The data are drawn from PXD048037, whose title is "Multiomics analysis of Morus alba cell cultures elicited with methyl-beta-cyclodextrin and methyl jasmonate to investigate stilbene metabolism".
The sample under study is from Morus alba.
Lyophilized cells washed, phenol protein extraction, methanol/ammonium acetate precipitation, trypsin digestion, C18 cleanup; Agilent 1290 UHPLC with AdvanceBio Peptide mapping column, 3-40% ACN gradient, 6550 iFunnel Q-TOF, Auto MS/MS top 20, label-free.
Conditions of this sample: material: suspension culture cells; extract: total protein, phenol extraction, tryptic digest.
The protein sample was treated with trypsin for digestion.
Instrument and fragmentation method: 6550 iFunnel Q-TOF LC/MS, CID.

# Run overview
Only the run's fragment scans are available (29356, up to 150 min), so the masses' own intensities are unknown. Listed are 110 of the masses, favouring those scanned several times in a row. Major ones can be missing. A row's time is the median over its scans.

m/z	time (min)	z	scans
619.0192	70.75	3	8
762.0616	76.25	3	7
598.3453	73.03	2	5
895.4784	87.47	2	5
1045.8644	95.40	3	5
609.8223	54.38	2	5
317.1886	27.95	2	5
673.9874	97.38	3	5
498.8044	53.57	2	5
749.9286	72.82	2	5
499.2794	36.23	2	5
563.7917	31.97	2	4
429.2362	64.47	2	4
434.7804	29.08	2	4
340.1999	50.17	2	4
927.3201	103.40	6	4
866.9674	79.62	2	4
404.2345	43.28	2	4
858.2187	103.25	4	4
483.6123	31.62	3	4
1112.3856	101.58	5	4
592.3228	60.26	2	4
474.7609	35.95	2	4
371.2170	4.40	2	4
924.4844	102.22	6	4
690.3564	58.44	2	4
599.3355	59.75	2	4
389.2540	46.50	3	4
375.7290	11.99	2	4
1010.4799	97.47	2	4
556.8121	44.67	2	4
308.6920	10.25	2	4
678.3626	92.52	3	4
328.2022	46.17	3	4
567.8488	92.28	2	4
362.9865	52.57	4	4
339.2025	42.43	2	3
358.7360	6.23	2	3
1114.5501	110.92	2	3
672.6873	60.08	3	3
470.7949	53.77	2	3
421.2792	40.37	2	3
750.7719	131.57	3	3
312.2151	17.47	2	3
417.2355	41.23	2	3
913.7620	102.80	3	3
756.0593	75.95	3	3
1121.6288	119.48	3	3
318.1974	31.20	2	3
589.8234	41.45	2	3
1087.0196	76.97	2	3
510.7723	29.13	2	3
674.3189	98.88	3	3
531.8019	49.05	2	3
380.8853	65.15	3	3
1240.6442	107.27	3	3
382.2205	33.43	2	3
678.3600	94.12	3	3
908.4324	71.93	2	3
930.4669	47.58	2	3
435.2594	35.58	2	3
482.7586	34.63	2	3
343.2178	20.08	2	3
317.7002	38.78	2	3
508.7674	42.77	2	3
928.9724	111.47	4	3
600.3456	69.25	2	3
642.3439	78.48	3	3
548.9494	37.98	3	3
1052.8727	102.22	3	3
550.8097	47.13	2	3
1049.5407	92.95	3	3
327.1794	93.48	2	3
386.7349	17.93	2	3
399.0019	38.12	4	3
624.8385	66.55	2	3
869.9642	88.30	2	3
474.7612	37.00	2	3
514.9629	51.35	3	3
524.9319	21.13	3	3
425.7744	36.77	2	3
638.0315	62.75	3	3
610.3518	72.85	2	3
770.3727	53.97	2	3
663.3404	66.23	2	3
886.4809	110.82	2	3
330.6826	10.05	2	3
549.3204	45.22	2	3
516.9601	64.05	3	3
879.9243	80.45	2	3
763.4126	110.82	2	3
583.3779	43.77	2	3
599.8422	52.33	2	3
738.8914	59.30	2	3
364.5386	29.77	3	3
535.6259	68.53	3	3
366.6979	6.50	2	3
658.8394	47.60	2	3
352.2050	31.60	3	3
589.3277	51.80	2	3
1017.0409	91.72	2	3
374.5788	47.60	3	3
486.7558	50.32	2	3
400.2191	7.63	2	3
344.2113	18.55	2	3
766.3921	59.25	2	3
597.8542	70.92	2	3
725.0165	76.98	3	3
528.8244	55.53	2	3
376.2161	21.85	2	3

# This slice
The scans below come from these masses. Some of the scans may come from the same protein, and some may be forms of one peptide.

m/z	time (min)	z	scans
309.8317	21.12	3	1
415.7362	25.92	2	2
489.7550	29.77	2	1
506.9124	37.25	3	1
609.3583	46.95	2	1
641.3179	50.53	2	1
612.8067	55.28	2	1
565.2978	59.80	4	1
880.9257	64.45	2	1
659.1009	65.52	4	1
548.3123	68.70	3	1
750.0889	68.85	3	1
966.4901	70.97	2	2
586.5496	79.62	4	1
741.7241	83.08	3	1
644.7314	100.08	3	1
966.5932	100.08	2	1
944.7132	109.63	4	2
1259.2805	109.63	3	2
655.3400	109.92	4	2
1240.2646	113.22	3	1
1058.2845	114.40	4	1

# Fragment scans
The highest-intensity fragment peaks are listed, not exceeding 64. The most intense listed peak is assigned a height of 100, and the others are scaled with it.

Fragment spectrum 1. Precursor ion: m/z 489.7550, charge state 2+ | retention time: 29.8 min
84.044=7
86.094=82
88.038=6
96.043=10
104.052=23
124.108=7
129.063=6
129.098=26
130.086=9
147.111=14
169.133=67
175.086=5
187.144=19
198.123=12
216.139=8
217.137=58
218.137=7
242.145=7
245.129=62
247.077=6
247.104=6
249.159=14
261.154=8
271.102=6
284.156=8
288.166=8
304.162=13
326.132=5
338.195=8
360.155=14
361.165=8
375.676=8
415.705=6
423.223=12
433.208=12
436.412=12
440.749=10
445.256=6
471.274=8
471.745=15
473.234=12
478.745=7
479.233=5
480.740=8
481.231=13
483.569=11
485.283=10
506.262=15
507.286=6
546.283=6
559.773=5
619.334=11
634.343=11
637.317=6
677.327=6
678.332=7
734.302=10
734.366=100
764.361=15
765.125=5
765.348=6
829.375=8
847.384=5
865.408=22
Fragment annotation: 147.111 y1 | 261.154 y2 | 506.262 y5 | 619.334 y6 | 734.366 y7 | 865.408 y8 | 433.208 y8++ | 245.129 b2 | 360.155 b3 | 473.234 b4 | 130.086 y1-NH3 | 847.384 y8-H2O | 217.137 a2 | 480.740 parent-H2O++ | 481.231 parent-NH3++ | 86.094 L/I immonium | 88.038 D immonium | 104.052 M immonium
Best match: LMDLGSTNK (0.90)

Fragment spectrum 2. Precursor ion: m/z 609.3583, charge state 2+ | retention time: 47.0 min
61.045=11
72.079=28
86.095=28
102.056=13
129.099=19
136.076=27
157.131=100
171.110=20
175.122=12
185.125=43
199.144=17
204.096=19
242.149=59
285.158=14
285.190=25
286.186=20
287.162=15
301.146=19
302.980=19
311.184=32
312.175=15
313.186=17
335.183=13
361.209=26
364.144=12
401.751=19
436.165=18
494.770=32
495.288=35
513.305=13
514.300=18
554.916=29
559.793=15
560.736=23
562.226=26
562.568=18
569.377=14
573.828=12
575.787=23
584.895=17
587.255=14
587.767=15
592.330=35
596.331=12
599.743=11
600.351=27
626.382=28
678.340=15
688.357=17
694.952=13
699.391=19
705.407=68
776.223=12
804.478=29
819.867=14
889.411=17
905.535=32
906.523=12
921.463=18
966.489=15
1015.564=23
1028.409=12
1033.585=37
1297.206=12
Fragment annotation: 592.330 y6 | 705.407 y7 | 804.478 y8 | 905.535 y9 | 1033.585 y11 | 185.125 b2 | 242.149 b3 | 313.186 b4 | 513.305 b6 | 626.382 b7 | 1015.564 y11-H2O | 495.288 b6-H2O | 157.131 a2 | 285.190 a4 | 600.351 parent-H2O++ | 171.110 internal LG | 72.079 V immonium | 86.095 L/I immonium
Best match: ALGATVIGTVSTK (0.99)

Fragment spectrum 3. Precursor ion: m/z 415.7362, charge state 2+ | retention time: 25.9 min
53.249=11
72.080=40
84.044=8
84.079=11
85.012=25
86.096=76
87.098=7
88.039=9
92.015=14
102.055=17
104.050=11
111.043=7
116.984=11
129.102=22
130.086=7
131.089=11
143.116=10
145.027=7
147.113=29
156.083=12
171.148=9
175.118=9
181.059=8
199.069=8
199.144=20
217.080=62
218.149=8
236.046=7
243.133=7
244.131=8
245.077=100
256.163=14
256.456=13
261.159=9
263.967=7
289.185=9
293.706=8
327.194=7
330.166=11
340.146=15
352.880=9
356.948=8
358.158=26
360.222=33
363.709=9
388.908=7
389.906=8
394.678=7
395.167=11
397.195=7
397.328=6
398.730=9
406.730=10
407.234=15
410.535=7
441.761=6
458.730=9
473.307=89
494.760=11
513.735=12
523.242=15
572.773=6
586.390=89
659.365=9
Fragment annotation: 147.113 y1 | 218.149 y2 | 289.185 y3 | 360.222 y4 | 473.307 y5 | 586.390 y6 | 245.077 b2 | 358.158 b3 | 129.102 y1-H2O | 130.086 y1-NH3 | 340.146 b3-H2O | 88.039 a1 | 217.080 a2 | 330.166 a3 | 406.730 parent-H2O++ | 243.133 internal EI | 256.163 internal LAA | 84.044 E-H2O immonium | 84.079 K-NH3 immonium | 86.096 L/I immonium | 102.055 E immonium
Best match: DEILAAAK (0.95)

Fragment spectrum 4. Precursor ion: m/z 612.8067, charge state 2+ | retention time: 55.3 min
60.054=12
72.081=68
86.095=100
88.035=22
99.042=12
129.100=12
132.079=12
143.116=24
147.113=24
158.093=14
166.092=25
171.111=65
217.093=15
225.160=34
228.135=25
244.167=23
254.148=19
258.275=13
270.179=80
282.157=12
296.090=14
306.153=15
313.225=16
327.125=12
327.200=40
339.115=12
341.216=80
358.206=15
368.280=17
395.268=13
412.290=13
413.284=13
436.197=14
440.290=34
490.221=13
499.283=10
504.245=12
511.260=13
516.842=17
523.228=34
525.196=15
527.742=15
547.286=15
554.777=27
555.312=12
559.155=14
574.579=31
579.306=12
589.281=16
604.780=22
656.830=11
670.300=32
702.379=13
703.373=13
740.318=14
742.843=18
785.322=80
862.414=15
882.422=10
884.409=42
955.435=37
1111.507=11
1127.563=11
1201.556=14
Fragment annotation: 436.197 y4 | 523.228 y5 | 670.300 y6 | 785.322 y7 | 884.409 y8 | 955.435 y9 | 1111.507 y11 | 171.111 b2 | 270.179 b3 | 341.216 b4 | 440.290 b5 | 555.312 b6 | 702.379 b7 | 158.093 y1-NH3 | 143.116 a2 | 313.225 a4 | 412.290 a5 | 228.135 internal GVA | 327.200 internal GVAV | 72.081 V immonium | 86.095 L/I immonium
Best match: IGVAVDFSACSR (0.99)

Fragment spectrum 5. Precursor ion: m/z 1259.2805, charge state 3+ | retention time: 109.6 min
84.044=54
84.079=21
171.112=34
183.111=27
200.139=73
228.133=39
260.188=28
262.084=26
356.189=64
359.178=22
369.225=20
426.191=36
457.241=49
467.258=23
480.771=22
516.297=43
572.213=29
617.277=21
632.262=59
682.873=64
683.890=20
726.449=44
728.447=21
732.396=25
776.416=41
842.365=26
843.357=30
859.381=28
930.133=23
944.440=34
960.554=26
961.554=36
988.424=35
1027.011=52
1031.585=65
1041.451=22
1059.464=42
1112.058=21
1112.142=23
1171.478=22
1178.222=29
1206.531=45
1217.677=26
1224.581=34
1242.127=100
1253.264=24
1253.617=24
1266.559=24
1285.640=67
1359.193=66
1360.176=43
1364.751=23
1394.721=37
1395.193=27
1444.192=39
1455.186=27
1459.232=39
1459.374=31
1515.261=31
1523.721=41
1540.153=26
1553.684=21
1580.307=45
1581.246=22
Fragment annotation: 726.449 y8 | 960.554 y10 | 1031.585 y11 | 516.297 y11++ | 1217.677 y12 | 1364.751 y13 | 682.873 y13++ | 732.396 y14++ | 1027.011 y19++ | 1112.058 y21++ | 1242.127 y23++ | 1285.640 y24++ | 1359.193 y25++ | 1394.721 y26++ | 1459.232 y27++ | 1523.721 y28++ | 1580.307 y29++ | 228.133 b2 | 356.189 b3 | 457.241 b4 | 617.277 b5 | 859.381 b7 | 988.424 b8 | 1059.464 b9 | 1206.531 b10 | 1553.684 b13 | 842.365 b7-NH3 | 1041.451 b9-H2O | 200.139 a2 | 1253.264 parent-H2O+++ | 1253.617 parent-NH3+++ | 171.112 internal GI | 262.084 internal TC[Carbamidomethyl] | 467.258 internal PGGAAI | 84.044 E-H2O immonium
Best match: NIQTC[Carbamidomethyl]LEEAFSPYGISDWNSVFWAPHPGGAAIIK (0.99)

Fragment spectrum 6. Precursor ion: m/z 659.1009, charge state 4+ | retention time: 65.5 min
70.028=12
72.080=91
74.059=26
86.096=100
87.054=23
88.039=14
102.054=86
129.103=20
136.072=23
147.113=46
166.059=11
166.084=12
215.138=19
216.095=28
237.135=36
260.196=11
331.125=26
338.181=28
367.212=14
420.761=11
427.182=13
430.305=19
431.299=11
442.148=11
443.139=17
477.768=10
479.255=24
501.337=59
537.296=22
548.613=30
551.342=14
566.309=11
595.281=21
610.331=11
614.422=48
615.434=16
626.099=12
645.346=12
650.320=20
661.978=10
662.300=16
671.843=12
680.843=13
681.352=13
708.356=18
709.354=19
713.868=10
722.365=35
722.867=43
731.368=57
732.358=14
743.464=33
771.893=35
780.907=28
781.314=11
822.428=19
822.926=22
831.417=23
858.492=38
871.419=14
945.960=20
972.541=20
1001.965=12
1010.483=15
Fragment annotation: 147.113 y1 | 260.196 y2 | 430.305 y4 | 501.337 y5 | 614.422 y6 | 743.464 y7 | 858.492 y8 | 972.541 y9 | 537.296 y10++ | 237.135 b2 | 338.181 b3 | 680.843 b12++ | 731.368 b13++ | 780.907 b14++ | 831.417 b15++ | 945.960 b17++ | 1010.483 b18++ | 129.103 y1-H2O | 477.768 y9-H2O++ | 671.843 b12-H2O++ | 722.365 b13-H2O++ | 771.893 b14-H2O++ | 822.428 b15-H2O++ | 1001.965 b18-NH3++ | 331.125 internal TND | 72.080 V immonium | 74.059 T immonium | 86.096 L/I immonium | 87.054 N immonium | 88.039 D immonium | 102.054 E immonium | 722.867 b13-H2O++ M+1 | 822.926 b15-H2O++ M+1
Best match: VHTVLISTQHDETVTNDEIAAVLK (0.75)

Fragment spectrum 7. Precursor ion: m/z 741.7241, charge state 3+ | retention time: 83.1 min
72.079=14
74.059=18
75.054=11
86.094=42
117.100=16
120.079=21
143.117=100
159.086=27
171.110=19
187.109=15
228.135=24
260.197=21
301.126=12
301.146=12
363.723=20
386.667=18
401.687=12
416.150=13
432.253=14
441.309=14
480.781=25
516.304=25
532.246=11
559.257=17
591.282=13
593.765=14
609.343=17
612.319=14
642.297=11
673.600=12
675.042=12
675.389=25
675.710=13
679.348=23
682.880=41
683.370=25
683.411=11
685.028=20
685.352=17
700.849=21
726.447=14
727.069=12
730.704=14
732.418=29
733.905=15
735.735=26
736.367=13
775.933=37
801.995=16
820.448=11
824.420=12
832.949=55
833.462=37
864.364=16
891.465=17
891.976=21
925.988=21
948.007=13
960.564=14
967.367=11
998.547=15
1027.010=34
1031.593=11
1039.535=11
Against scan 5, this peptide measures about 1552.67 Da lighter. The peaks in common include scan 5's y8, y10, y11, y11++, y13++ and y19++.
Fragment annotation: 74.059 y1++ | 260.197 y2 | 726.447 y8 | 363.723 y8++ | 432.253 y9++ | 960.564 y10 | 480.781 y10++ | 1031.593 y11 | 516.304 y11++ | 609.343 y12++ | 682.880 y13++ | 732.418 y14++ | 775.933 y15++ | 832.949 y16++ | 925.988 y17++ | 1027.010 y19++ | 171.110 b2 | 559.257 b5 | 824.420 y16-NH3++ | 143.117 a2 | 187.109 internal SV | 72.079 V immonium | 86.094 L/I immonium | 120.079 F immonium
Best match: GISDWNSVFWAPHPGGAAIIK (0.90)

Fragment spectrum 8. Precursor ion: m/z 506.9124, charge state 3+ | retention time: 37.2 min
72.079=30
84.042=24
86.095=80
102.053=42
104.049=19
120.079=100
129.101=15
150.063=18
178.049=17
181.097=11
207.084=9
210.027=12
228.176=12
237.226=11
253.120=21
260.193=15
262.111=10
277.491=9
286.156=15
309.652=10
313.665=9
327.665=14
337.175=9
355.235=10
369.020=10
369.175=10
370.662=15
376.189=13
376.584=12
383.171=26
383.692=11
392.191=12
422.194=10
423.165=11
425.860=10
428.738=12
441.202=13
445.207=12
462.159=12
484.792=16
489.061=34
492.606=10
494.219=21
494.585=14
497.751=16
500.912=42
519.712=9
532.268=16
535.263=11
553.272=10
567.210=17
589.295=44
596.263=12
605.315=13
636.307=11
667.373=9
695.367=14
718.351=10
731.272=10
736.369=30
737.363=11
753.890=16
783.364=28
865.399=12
Fragment annotation: 376.189 y4 | 532.268 y6 | 589.295 y7 | 736.369 y8 | 865.399 y9 | 553.272 b6 | 327.665 b7++ | 783.364 b8 | 392.191 b8++ | 129.101 y1-H2O | 718.351 y8-H2O | 535.263 b6-H2O | 636.307 b7-H2O | 500.912 parent-H2O+++ | 383.171 internal HSAS | 72.079 V immonium | 86.095 L/I immonium | 120.079 F immonium
Best match: GHSASLTEFGGVGDGK (0.90)

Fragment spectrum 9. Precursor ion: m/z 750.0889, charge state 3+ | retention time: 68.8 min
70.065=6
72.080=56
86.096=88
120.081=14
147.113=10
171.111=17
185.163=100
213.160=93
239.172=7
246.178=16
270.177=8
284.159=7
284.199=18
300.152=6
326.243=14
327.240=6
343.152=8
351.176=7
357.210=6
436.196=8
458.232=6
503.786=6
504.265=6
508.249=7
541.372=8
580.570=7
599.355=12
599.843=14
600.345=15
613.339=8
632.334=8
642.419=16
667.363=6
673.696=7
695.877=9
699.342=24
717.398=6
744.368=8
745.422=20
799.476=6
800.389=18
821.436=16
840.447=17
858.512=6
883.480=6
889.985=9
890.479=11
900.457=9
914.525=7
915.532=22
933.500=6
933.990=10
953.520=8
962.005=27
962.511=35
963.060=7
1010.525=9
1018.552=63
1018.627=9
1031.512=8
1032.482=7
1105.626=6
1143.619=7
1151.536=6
Fragment annotation: 147.113 y1 | 246.178 y2 | 642.419 y6 | 745.422 y7 | 858.512 y8 | 915.532 y9 | 1143.619 y11 | 840.447 y16++ | 889.985 y17++ | 933.500 y18++ | 962.005 y19++ | 1018.552 y20++ | 213.160 b2 | 326.243 b3 | 503.786 b10++ | 1105.626 b11 | 667.363 b13++ | 695.877 b14++ | 327.240 y3-H2O | 613.339 y12-NH3++ | 890.479 b9-NH3 | 185.163 a2 | 171.111 internal LG | 284.199 internal ILG | 351.176 internal NHV | 70.065 P immonium | 72.080 V immonium | 86.096 L/I immonium | 962.511 y19++ M+1
Best match: VILGSVSNHVVNNGLCPVTVVK (0.99)

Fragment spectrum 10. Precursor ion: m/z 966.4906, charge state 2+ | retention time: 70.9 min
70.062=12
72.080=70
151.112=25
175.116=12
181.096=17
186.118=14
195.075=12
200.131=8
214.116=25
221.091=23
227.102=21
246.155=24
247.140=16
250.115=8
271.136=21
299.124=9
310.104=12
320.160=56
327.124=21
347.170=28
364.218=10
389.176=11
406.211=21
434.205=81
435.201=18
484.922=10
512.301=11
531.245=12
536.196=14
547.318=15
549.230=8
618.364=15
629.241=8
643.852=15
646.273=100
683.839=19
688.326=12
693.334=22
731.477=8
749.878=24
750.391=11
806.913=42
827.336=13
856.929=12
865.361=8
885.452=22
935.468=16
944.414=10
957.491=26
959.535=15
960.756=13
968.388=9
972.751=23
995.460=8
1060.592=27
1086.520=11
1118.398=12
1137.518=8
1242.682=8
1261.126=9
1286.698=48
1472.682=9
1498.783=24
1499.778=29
Fragment annotation: 175.116 y1 | 246.155 y2 | 547.318 y5 | 618.364 y6 | 959.535 y9 | 1060.592 y10 | 1286.698 y12 | 643.852 y12++ | 1498.783 y14 | 749.878 y14++ | 806.913 y15++ | 221.091 b2 | 320.160 b3 | 434.205 b4 | 646.273 b6 | 1086.520 b10 | 1472.682 b14 | 406.211 a4 | 957.491 parent-H2O++ | 214.116 internal VN | 227.102 internal PE | 72.080 V immonium | 1499.778 y14 M+1
Best match: YGVNPDPETLDIASTIAR (0.99)

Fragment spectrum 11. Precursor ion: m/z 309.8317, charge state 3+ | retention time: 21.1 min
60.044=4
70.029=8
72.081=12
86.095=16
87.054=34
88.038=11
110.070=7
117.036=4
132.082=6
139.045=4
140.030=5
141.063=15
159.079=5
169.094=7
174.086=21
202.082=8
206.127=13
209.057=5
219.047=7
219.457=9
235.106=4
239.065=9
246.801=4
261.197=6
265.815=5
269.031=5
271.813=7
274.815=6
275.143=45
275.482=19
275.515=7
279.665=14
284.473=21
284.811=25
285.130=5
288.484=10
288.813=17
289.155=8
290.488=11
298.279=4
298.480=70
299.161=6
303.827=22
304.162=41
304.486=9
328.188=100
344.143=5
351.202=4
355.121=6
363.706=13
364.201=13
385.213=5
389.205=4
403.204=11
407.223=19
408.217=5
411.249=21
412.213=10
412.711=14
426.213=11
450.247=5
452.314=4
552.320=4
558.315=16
Fragment annotation: 411.249 y3 | 206.127 y3++ | 558.315 y4 | 279.665 y4++ | 328.188 y5++ | 363.706 y6++ | 407.223 y7++ | 202.082 b2 | 87.054 a1 | 174.086 a2 | 303.827 parent-H2O+++ | 60.044 S immonium | 72.081 V immonium | 110.070 H immonium
Best match: NSAPFHVR (0.99)

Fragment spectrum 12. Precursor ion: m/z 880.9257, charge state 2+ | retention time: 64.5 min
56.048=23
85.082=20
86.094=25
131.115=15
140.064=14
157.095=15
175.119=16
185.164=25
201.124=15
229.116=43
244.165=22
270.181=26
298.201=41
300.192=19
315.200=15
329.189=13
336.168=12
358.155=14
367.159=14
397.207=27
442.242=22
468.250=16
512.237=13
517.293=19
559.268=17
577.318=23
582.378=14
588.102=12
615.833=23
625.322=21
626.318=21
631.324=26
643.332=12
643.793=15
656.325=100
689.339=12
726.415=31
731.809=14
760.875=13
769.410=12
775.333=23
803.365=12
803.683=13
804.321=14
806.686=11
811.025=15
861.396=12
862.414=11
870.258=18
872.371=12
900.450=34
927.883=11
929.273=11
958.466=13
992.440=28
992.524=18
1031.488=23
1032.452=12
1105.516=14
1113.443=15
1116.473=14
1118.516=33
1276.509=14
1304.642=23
Fragment annotation: 244.165 y2 | 315.200 y3 | 559.268 y5 | 656.325 y6 | 769.410 y7 | 900.450 y8 | 1031.488 y9 | 1118.516 y10 | 1304.642 y12 | 229.116 b2 | 643.332 b6 | 861.396 b8 | 992.440 b9 | 1105.516 b10 | 625.322 b6-H2O | 201.124 a2 | 300.192 a3 | 86.094 L/I immonium
Best match: VEVESVSMMIPEDAPK (0.99)

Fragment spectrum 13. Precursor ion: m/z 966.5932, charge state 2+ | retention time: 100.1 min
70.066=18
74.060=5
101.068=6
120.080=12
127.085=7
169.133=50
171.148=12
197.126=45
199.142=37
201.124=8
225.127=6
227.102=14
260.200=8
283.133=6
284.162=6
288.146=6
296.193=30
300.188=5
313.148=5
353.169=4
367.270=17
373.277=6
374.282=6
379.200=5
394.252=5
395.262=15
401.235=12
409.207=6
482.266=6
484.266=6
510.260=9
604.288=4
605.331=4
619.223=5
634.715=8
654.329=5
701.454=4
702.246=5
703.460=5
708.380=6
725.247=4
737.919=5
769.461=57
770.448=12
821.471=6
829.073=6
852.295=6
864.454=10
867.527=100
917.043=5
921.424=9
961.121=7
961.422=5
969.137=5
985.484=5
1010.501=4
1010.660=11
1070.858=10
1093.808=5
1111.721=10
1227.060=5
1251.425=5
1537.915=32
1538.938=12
Fragment annotation: 260.200 y2 | 373.277 y3 | 701.454 y7 | 1010.660 y10 | 1111.721 y11 | 1537.915 y15 | 769.461 y15++ | 867.527 y17++ | 917.043 y18++ | 199.142 b2 | 296.193 b3 | 395.262 b4 | 708.380 b7 | 821.471 b8 | 171.148 a2 | 367.270 a4 | 169.133 internal VP-CO | 197.126 internal VP | 201.124 internal SI | 227.102 internal PE | 300.188 internal SVI | 70.066 P immonium | 74.060 T immonium
Best match: VVPVPESITPVIAASVILK (0.99)

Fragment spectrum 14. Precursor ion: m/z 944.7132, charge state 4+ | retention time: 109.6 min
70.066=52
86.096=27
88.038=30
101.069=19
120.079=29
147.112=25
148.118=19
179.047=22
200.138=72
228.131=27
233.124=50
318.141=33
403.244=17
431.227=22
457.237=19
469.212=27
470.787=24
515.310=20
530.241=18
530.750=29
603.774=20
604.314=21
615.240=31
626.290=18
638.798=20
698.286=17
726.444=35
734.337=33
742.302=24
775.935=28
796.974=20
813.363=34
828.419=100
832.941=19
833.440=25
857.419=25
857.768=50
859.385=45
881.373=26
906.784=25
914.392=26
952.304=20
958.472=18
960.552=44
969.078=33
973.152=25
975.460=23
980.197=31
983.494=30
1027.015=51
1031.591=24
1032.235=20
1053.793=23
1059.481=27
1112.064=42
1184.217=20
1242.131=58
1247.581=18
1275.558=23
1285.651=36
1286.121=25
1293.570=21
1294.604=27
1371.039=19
The same neutral mass as scan 5, at another charge and at about the same time. Shared peaks include that scan's b9, y8, y10, y11, y19++, y21++, y23++ and y24++.
Fragment annotation: 147.112 y1 | 726.444 y8 | 960.552 y10 | 1031.591 y11 | 775.935 y15++ | 832.941 y16++ | 983.494 y18++ | 1027.015 y19++ | 1112.064 y21++ | 1242.131 y23++ | 828.419 y23+++ | 1285.651 y24++ | 857.419 y24+++ | 973.152 y27+++ | 228.131 b2 | 457.237 b4 | 859.385 b7 | 1059.481 b9 | 1293.570 b11 | 1275.558 b11-H2O | 200.138 a2 | 318.141 internal PYG | 431.227 internal PYGI | 70.066 P immonium | 86.096 L/I immonium | 88.038 D immonium | 101.069 Q immonium | 120.079 F immonium | 833.440 y16++ M+1
Best match: NIQTC[Carbamidomethyl]LEEAFSPYGISDWNSVFWAPHPGGAAIIK (0.90)

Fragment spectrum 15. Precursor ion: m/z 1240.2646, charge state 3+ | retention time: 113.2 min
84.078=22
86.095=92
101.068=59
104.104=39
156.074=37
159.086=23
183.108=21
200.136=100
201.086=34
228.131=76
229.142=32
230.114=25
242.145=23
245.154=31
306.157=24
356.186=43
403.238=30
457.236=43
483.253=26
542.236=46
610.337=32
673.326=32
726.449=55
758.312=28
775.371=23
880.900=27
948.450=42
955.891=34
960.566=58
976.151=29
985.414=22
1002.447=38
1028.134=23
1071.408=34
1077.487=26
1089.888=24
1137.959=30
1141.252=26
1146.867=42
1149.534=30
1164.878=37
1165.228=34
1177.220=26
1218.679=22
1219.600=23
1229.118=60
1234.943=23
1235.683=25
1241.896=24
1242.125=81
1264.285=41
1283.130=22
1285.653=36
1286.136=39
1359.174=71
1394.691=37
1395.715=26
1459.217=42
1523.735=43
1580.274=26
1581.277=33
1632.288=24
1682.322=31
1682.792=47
Relative to scan 5, this peptide measures about 57.05 Da lighter. The peaks in common include scan 5's y10, y23++, y24++, y25++, y26++, y27++, y28++ and y29++.
Fragment annotation: 726.449 y8 | 960.566 y10 | 1242.125 y23++ | 1285.653 y24++ | 1359.174 y25++ | 1394.691 y26++ | 1459.217 y27++ | 1523.735 y28++ | 1580.274 y29++ | 1682.322 y31++ | 228.131 b2 | 356.186 b3 | 457.236 b4 | 673.326 b6 | 1002.447 b9 | 1149.534 b10 | 542.236 b5-H2O | 985.414 b9-NH3 | 200.136 a2 | 201.086 internal EA | 230.114 internal QT | 306.157 internal APH | 86.095 L/I immonium
Best match: NIQTCLEEAFSPYGISDWNSVFWAPHPGGAAIIK (0.90)

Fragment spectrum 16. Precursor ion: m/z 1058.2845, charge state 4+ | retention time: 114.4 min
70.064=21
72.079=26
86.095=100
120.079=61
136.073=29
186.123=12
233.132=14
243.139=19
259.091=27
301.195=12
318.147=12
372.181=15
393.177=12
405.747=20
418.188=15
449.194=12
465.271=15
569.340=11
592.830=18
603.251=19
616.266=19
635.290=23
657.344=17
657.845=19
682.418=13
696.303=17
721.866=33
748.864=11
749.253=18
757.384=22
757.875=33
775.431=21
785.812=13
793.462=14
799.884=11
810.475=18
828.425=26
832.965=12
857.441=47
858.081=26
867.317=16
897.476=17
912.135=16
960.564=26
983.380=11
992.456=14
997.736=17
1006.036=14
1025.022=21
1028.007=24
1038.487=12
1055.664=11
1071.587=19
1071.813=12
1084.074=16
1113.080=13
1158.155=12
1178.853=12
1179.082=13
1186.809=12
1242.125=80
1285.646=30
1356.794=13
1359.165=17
Fragment annotation: 960.564 y10 | 832.965 y16++ | 1242.125 y23++ | 828.425 y23+++ | 1285.646 y24++ | 857.441 y24+++ | 1359.165 y25++ | 569.340 b5 | 682.418 b6 | 810.475 b7 | 405.747 b7++ | 592.830 b10++ | 657.344 b11++ | 721.866 b12++ | 757.384 b13++ | 793.462 b7-NH3 | 748.864 b13-NH3++ | 186.123 internal GK | 259.091 internal EE | 318.147 internal PYG | 70.064 P immonium | 72.079 V immonium | 86.095 L/I immonium | 120.079 F immonium | 136.073 Y immonium | 657.845 b11++ M+1
Best match: [Carbamyl]-LIGKNIQTC[Carbamidomethyl]LEEAFSPYGISDWNSVFWAPHPGGAAIIK (0.25); else LIGK[Carbamyl]NIQTC[Carbamidomethyl]LEEAFSPYGISDWNSVFWAPHPGGAAIIK (0.05)
Same sequence; the site is what is uncertain.

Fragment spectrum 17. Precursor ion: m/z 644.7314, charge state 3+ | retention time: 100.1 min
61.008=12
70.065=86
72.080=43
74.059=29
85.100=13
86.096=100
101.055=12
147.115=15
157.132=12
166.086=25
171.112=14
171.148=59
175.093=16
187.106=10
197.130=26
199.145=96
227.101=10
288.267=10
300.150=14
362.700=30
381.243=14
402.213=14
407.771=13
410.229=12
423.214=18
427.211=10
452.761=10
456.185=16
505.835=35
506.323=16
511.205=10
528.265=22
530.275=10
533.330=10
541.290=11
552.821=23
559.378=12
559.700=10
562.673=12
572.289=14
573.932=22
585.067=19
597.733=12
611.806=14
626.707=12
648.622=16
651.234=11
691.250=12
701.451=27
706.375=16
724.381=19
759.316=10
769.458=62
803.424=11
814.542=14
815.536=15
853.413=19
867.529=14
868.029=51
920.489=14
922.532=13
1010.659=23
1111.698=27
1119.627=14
Same neutral mass as scan 13, at another charge and at about the same time. The peaks in common include scan 13's b2, y7, y10, y11, y15++ and y17++.
Fragment annotation: 147.115 y1 | 74.059 y1++ | 559.378 y5 | 701.451 y7 | 814.542 y8 | 407.771 y8++ | 1010.659 y10 | 505.835 y10++ | 1111.698 y11 | 769.458 y15++ | 867.529 y17++ | 199.145 b2 | 922.532 b9 | 171.148 a2 | 187.106 internal SV | 197.130 internal VP | 227.101 internal PE | 528.265 internal PESIT | 70.065 P immonium | 72.080 V immonium | 86.096 L/I immonium
Best match: VVPVPESITPVIAASVILK (0.90)

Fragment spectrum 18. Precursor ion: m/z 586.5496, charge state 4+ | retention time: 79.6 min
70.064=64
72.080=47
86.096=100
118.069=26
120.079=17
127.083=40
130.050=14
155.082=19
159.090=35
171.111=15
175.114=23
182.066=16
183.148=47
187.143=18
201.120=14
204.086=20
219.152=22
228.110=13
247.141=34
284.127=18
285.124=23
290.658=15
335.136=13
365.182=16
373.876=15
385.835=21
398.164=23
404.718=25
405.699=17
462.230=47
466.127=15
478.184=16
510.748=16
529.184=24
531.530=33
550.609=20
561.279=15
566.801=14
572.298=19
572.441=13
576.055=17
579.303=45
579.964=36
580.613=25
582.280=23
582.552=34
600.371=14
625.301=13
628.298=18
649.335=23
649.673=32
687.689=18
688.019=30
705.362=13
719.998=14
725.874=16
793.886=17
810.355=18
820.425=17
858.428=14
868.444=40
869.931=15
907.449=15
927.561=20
Fragment annotation: 868.444 y14++ | 579.303 y14+++ | 649.335 y16+++ | 572.298 y19++++ | 155.082 b2 | 284.127 b3 | 398.164 b4 | 705.362 b7 | 70.064 P immonium | 86.096 L/I immonium | 120.079 F immonium | 159.090 W immonium | 649.673 y16+++ M+1
Best match: GPENPIPQNWFHLPIAYHGR (0.85)

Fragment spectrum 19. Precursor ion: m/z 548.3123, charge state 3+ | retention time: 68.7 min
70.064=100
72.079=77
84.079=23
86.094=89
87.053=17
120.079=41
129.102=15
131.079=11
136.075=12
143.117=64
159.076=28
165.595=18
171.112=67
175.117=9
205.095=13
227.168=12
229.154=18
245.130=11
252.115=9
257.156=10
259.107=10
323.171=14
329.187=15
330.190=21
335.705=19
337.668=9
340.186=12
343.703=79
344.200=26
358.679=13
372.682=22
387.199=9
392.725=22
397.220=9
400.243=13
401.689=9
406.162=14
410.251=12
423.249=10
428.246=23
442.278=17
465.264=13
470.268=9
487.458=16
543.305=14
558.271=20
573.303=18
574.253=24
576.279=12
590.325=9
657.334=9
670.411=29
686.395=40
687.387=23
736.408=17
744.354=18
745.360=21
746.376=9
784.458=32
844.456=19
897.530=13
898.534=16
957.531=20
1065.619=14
Fragment annotation: 175.117 y1 | 329.187 y3 | 442.278 y4 | 686.395 y6 | 343.703 y6++ | 400.243 y7++ | 159.076 b2 | 844.456 b8 | 957.531 b9 | 470.268 b9-H2O++ | 131.079 a2 | 70.064 P immonium | 72.079 V immonium | 84.079 K-NH3 immonium | 86.094 L/I immonium | 120.079 F immonium | 136.075 Y immonium
Best match: TGVYKPPTLPFIPGR (0.90)

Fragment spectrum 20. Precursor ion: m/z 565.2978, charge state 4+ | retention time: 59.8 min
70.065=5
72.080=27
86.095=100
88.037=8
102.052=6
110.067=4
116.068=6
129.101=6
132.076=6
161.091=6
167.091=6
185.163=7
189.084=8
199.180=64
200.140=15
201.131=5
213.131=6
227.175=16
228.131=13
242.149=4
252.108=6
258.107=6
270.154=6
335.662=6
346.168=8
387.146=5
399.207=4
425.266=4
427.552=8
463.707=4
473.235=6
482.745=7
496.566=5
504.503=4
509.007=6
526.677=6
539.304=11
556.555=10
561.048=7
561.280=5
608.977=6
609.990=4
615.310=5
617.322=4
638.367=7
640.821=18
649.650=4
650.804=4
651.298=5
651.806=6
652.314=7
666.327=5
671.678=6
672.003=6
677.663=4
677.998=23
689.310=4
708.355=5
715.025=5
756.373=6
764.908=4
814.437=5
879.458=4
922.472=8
Fragment annotation: 425.266 y3 | 213.131 y3++ | 539.304 y5 | 270.154 y5++ | 638.367 y6 | 651.806 y12++ | 708.355 y13++ | 764.908 y14++ | 814.437 y15++ | 922.472 y17++ | 615.310 y17+++ | 677.998 y19+++ | 227.175 b2 | 756.373 y14-NH3++ | 199.180 a2 | 561.048 parent-NH3++++ | 252.108 internal GGH | 70.065 P immonium | 72.080 V immonium | 86.095 L/I immonium | 652.314 y12++ M+1
Best match: LISTSEVILPNSENTVGGHLR, carrying a sodium ion in place of a proton (+21.982 Da) at an undetermined site (0.40)

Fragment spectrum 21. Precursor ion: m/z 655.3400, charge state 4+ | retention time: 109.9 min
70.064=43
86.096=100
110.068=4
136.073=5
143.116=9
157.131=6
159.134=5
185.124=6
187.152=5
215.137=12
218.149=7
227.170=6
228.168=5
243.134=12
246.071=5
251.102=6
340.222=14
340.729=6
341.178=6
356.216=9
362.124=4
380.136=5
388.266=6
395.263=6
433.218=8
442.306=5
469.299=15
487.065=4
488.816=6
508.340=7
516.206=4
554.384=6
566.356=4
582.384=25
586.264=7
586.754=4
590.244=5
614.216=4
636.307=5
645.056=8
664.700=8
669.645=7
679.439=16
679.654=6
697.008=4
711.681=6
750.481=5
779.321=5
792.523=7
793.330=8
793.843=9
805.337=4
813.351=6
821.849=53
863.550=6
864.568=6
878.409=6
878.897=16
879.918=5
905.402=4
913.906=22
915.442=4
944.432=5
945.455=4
Fragment annotation: 218.149 y2 | 944.432 y8 | 793.330 y13++ | 821.849 y14++ | 913.906 y16++ | 679.654 y18+++ | 243.134 b2 | 356.216 b3 | 469.299 b4 | 582.384 b5 | 679.439 b6 | 792.523 b7 | 863.550 b8 | 813.351 y14-NH3++ | 905.402 y16-NH3++ | 215.137 a2 | 395.263 internal LPIA | 70.064 P immonium | 86.096 L/I immonium | 136.073 Y immonium
Best match: IELLLPIAIGDYTDFFSSMHHAK (0.99)

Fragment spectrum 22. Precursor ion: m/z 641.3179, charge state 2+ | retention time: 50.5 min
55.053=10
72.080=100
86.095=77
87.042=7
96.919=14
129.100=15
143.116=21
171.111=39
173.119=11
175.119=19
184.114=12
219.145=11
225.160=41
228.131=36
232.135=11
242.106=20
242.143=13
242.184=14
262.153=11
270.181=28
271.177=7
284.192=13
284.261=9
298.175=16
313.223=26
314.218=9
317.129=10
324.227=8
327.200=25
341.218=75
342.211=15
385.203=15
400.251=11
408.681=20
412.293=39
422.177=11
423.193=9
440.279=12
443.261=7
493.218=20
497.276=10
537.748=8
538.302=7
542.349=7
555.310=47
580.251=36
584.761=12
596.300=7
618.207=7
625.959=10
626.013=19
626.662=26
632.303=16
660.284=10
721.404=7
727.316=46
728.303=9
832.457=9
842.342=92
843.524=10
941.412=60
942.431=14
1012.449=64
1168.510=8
Compared with scan 4, the neutral mass is about 57.02 Da heavier. Recurring here: that scan's b2, b3, b4, b5 and b6. Shifted by that mass: that scan's y4 to 493.218, y5 to 580.251, y6 to 727.316, y7 to 842.342, y8 to 941.412.
Fragment annotation: 175.119 y1 | 262.153 y2 | 422.177 y3 | 493.218 y4 | 580.251 y5 | 727.316 y6 | 842.342 y7 | 941.412 y8 | 1012.449 y9 | 171.111 b2 | 270.181 b3 | 341.218 b4 | 440.279 b5 | 555.310 b6 | 143.116 a2 | 242.184 a3 | 313.223 a4 | 412.293 a5 | 632.303 parent-H2O++ | 228.131 internal GVA | 327.200 internal GVAV | 72.080 V immonium | 86.095 L/I immonium
Best match: IGVAVDFSAC[Carbamidomethyl]SR (0.99)

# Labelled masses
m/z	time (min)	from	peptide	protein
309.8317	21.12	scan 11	NSAPFHVR	Ras GTPase-activating protein-binding protein 1 (W9QNW9)
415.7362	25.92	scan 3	DEILAAAK	Probable quinone oxidoreductase (W9RQX7)
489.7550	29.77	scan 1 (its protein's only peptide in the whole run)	LMDLGSTNK	FHA domain-containing protein DDL (W9QXP5) (rests on one peptide)
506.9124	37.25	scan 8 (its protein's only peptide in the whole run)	GHSASLTEFGGVGDGK	Putative polygalacturonase (W9SC71) (rests on one peptide)
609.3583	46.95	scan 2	ALGATVIGTVSTK	Probable quinone oxidoreductase (W9RQX7)
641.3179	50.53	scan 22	IGVAVDFSAC[Carbamidomethyl]SR	MaUSP1-like protein (A0A9E8MGS8)
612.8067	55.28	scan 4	IGVAVDFSACSR	MaUSP1-like protein (A0A9E8MGS8)
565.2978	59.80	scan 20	LISTSEVILPNSENTVGGHLR, carrying a sodium ion in place of a proton (+21.982 Da) at an undetermined site (only a guess)	STS4, if the peptide is right
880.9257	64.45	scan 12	VEVESVSMMIPEDAPK	Putative G3BP-like protein (W9QR06)
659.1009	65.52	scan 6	VHTVLISTQHDETVTNDEIAAVLK (uncertain)	-
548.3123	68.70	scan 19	TGVYKPPTLPFIPGR	Probable quinone oxidoreductase (W9RQX7)
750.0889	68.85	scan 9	VILGSVSNHVVNNGLCPVTVVK	MaUSP1-like protein (A0A9E8MGS8)
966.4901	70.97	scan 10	YGVNPDPETLDIASTIAR	MaUSP1-like protein (A0A9E8MGS8)
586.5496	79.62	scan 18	GPENPIPQNWFHLPIAYHGR	Fumarylacetoacetase (W9QM42)
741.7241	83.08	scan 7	GISDWNSVFWAPHPGGAAIIK	STS4
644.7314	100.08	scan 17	VVPVPESITPVIAASVILK	Probable quinone oxidoreductase (W9RQX7)
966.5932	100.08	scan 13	VVPVPESITPVIAASVILK	Probable quinone oxidoreductase (W9RQX7)
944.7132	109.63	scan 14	NIQTC[Carbamidomethyl]LEEAFSPYGISDWNSVFWAPHPGGAAIIK	STS4
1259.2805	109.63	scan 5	NIQTC[Carbamidomethyl]LEEAFSPYGISDWNSVFWAPHPGGAAIIK	STS4
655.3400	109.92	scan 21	IELLLPIAIGDYTDFFSSMHHAK	Fumarylacetoacetase (W9QM42)
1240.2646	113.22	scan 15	NIQTCLEEAFSPYGISDWNSVFWAPHPGGAAIIK	STS4
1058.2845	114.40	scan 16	[Carbamyl]-LIGKNIQTC[Carbamidomethyl]LEEAFSPYGISDWNSVFWAPHPGGAAIIK (only a guess)	STS4, if the peptide is right

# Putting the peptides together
- Scans 2, 3, 13, 17 and 19: 4 peptides of Probable quinone oxidoreductase (L484_001759, W9RQX7, Morus notabilis). These scans cover residues 300-314, 357-375, 414-426 and 524-531 of its 575 residues.
- Scans 4, 9, 10 and 22: 3 peptides of MaUSP1-like protein (A0A9E8MGS8, Morus alba). These scans cover residues 7-18, 75-92 and 136-157 of its 166 residues.
- Scans 5, 7, 14 and 15: 2 peptides of Stilbene synthase 4 (STS4, A0A1B2LQU7, Morus notabilis). These scans cover residues 286-319 of its 399 residues. Scans 16 and 20 may belong here too.
- Scans 18 and 21: 2 peptides of Fumarylacetoacetase (L484_013629, W9QM42, Morus notabilis). These scans cover residues 125-147 and 155-174 of its 428 residues.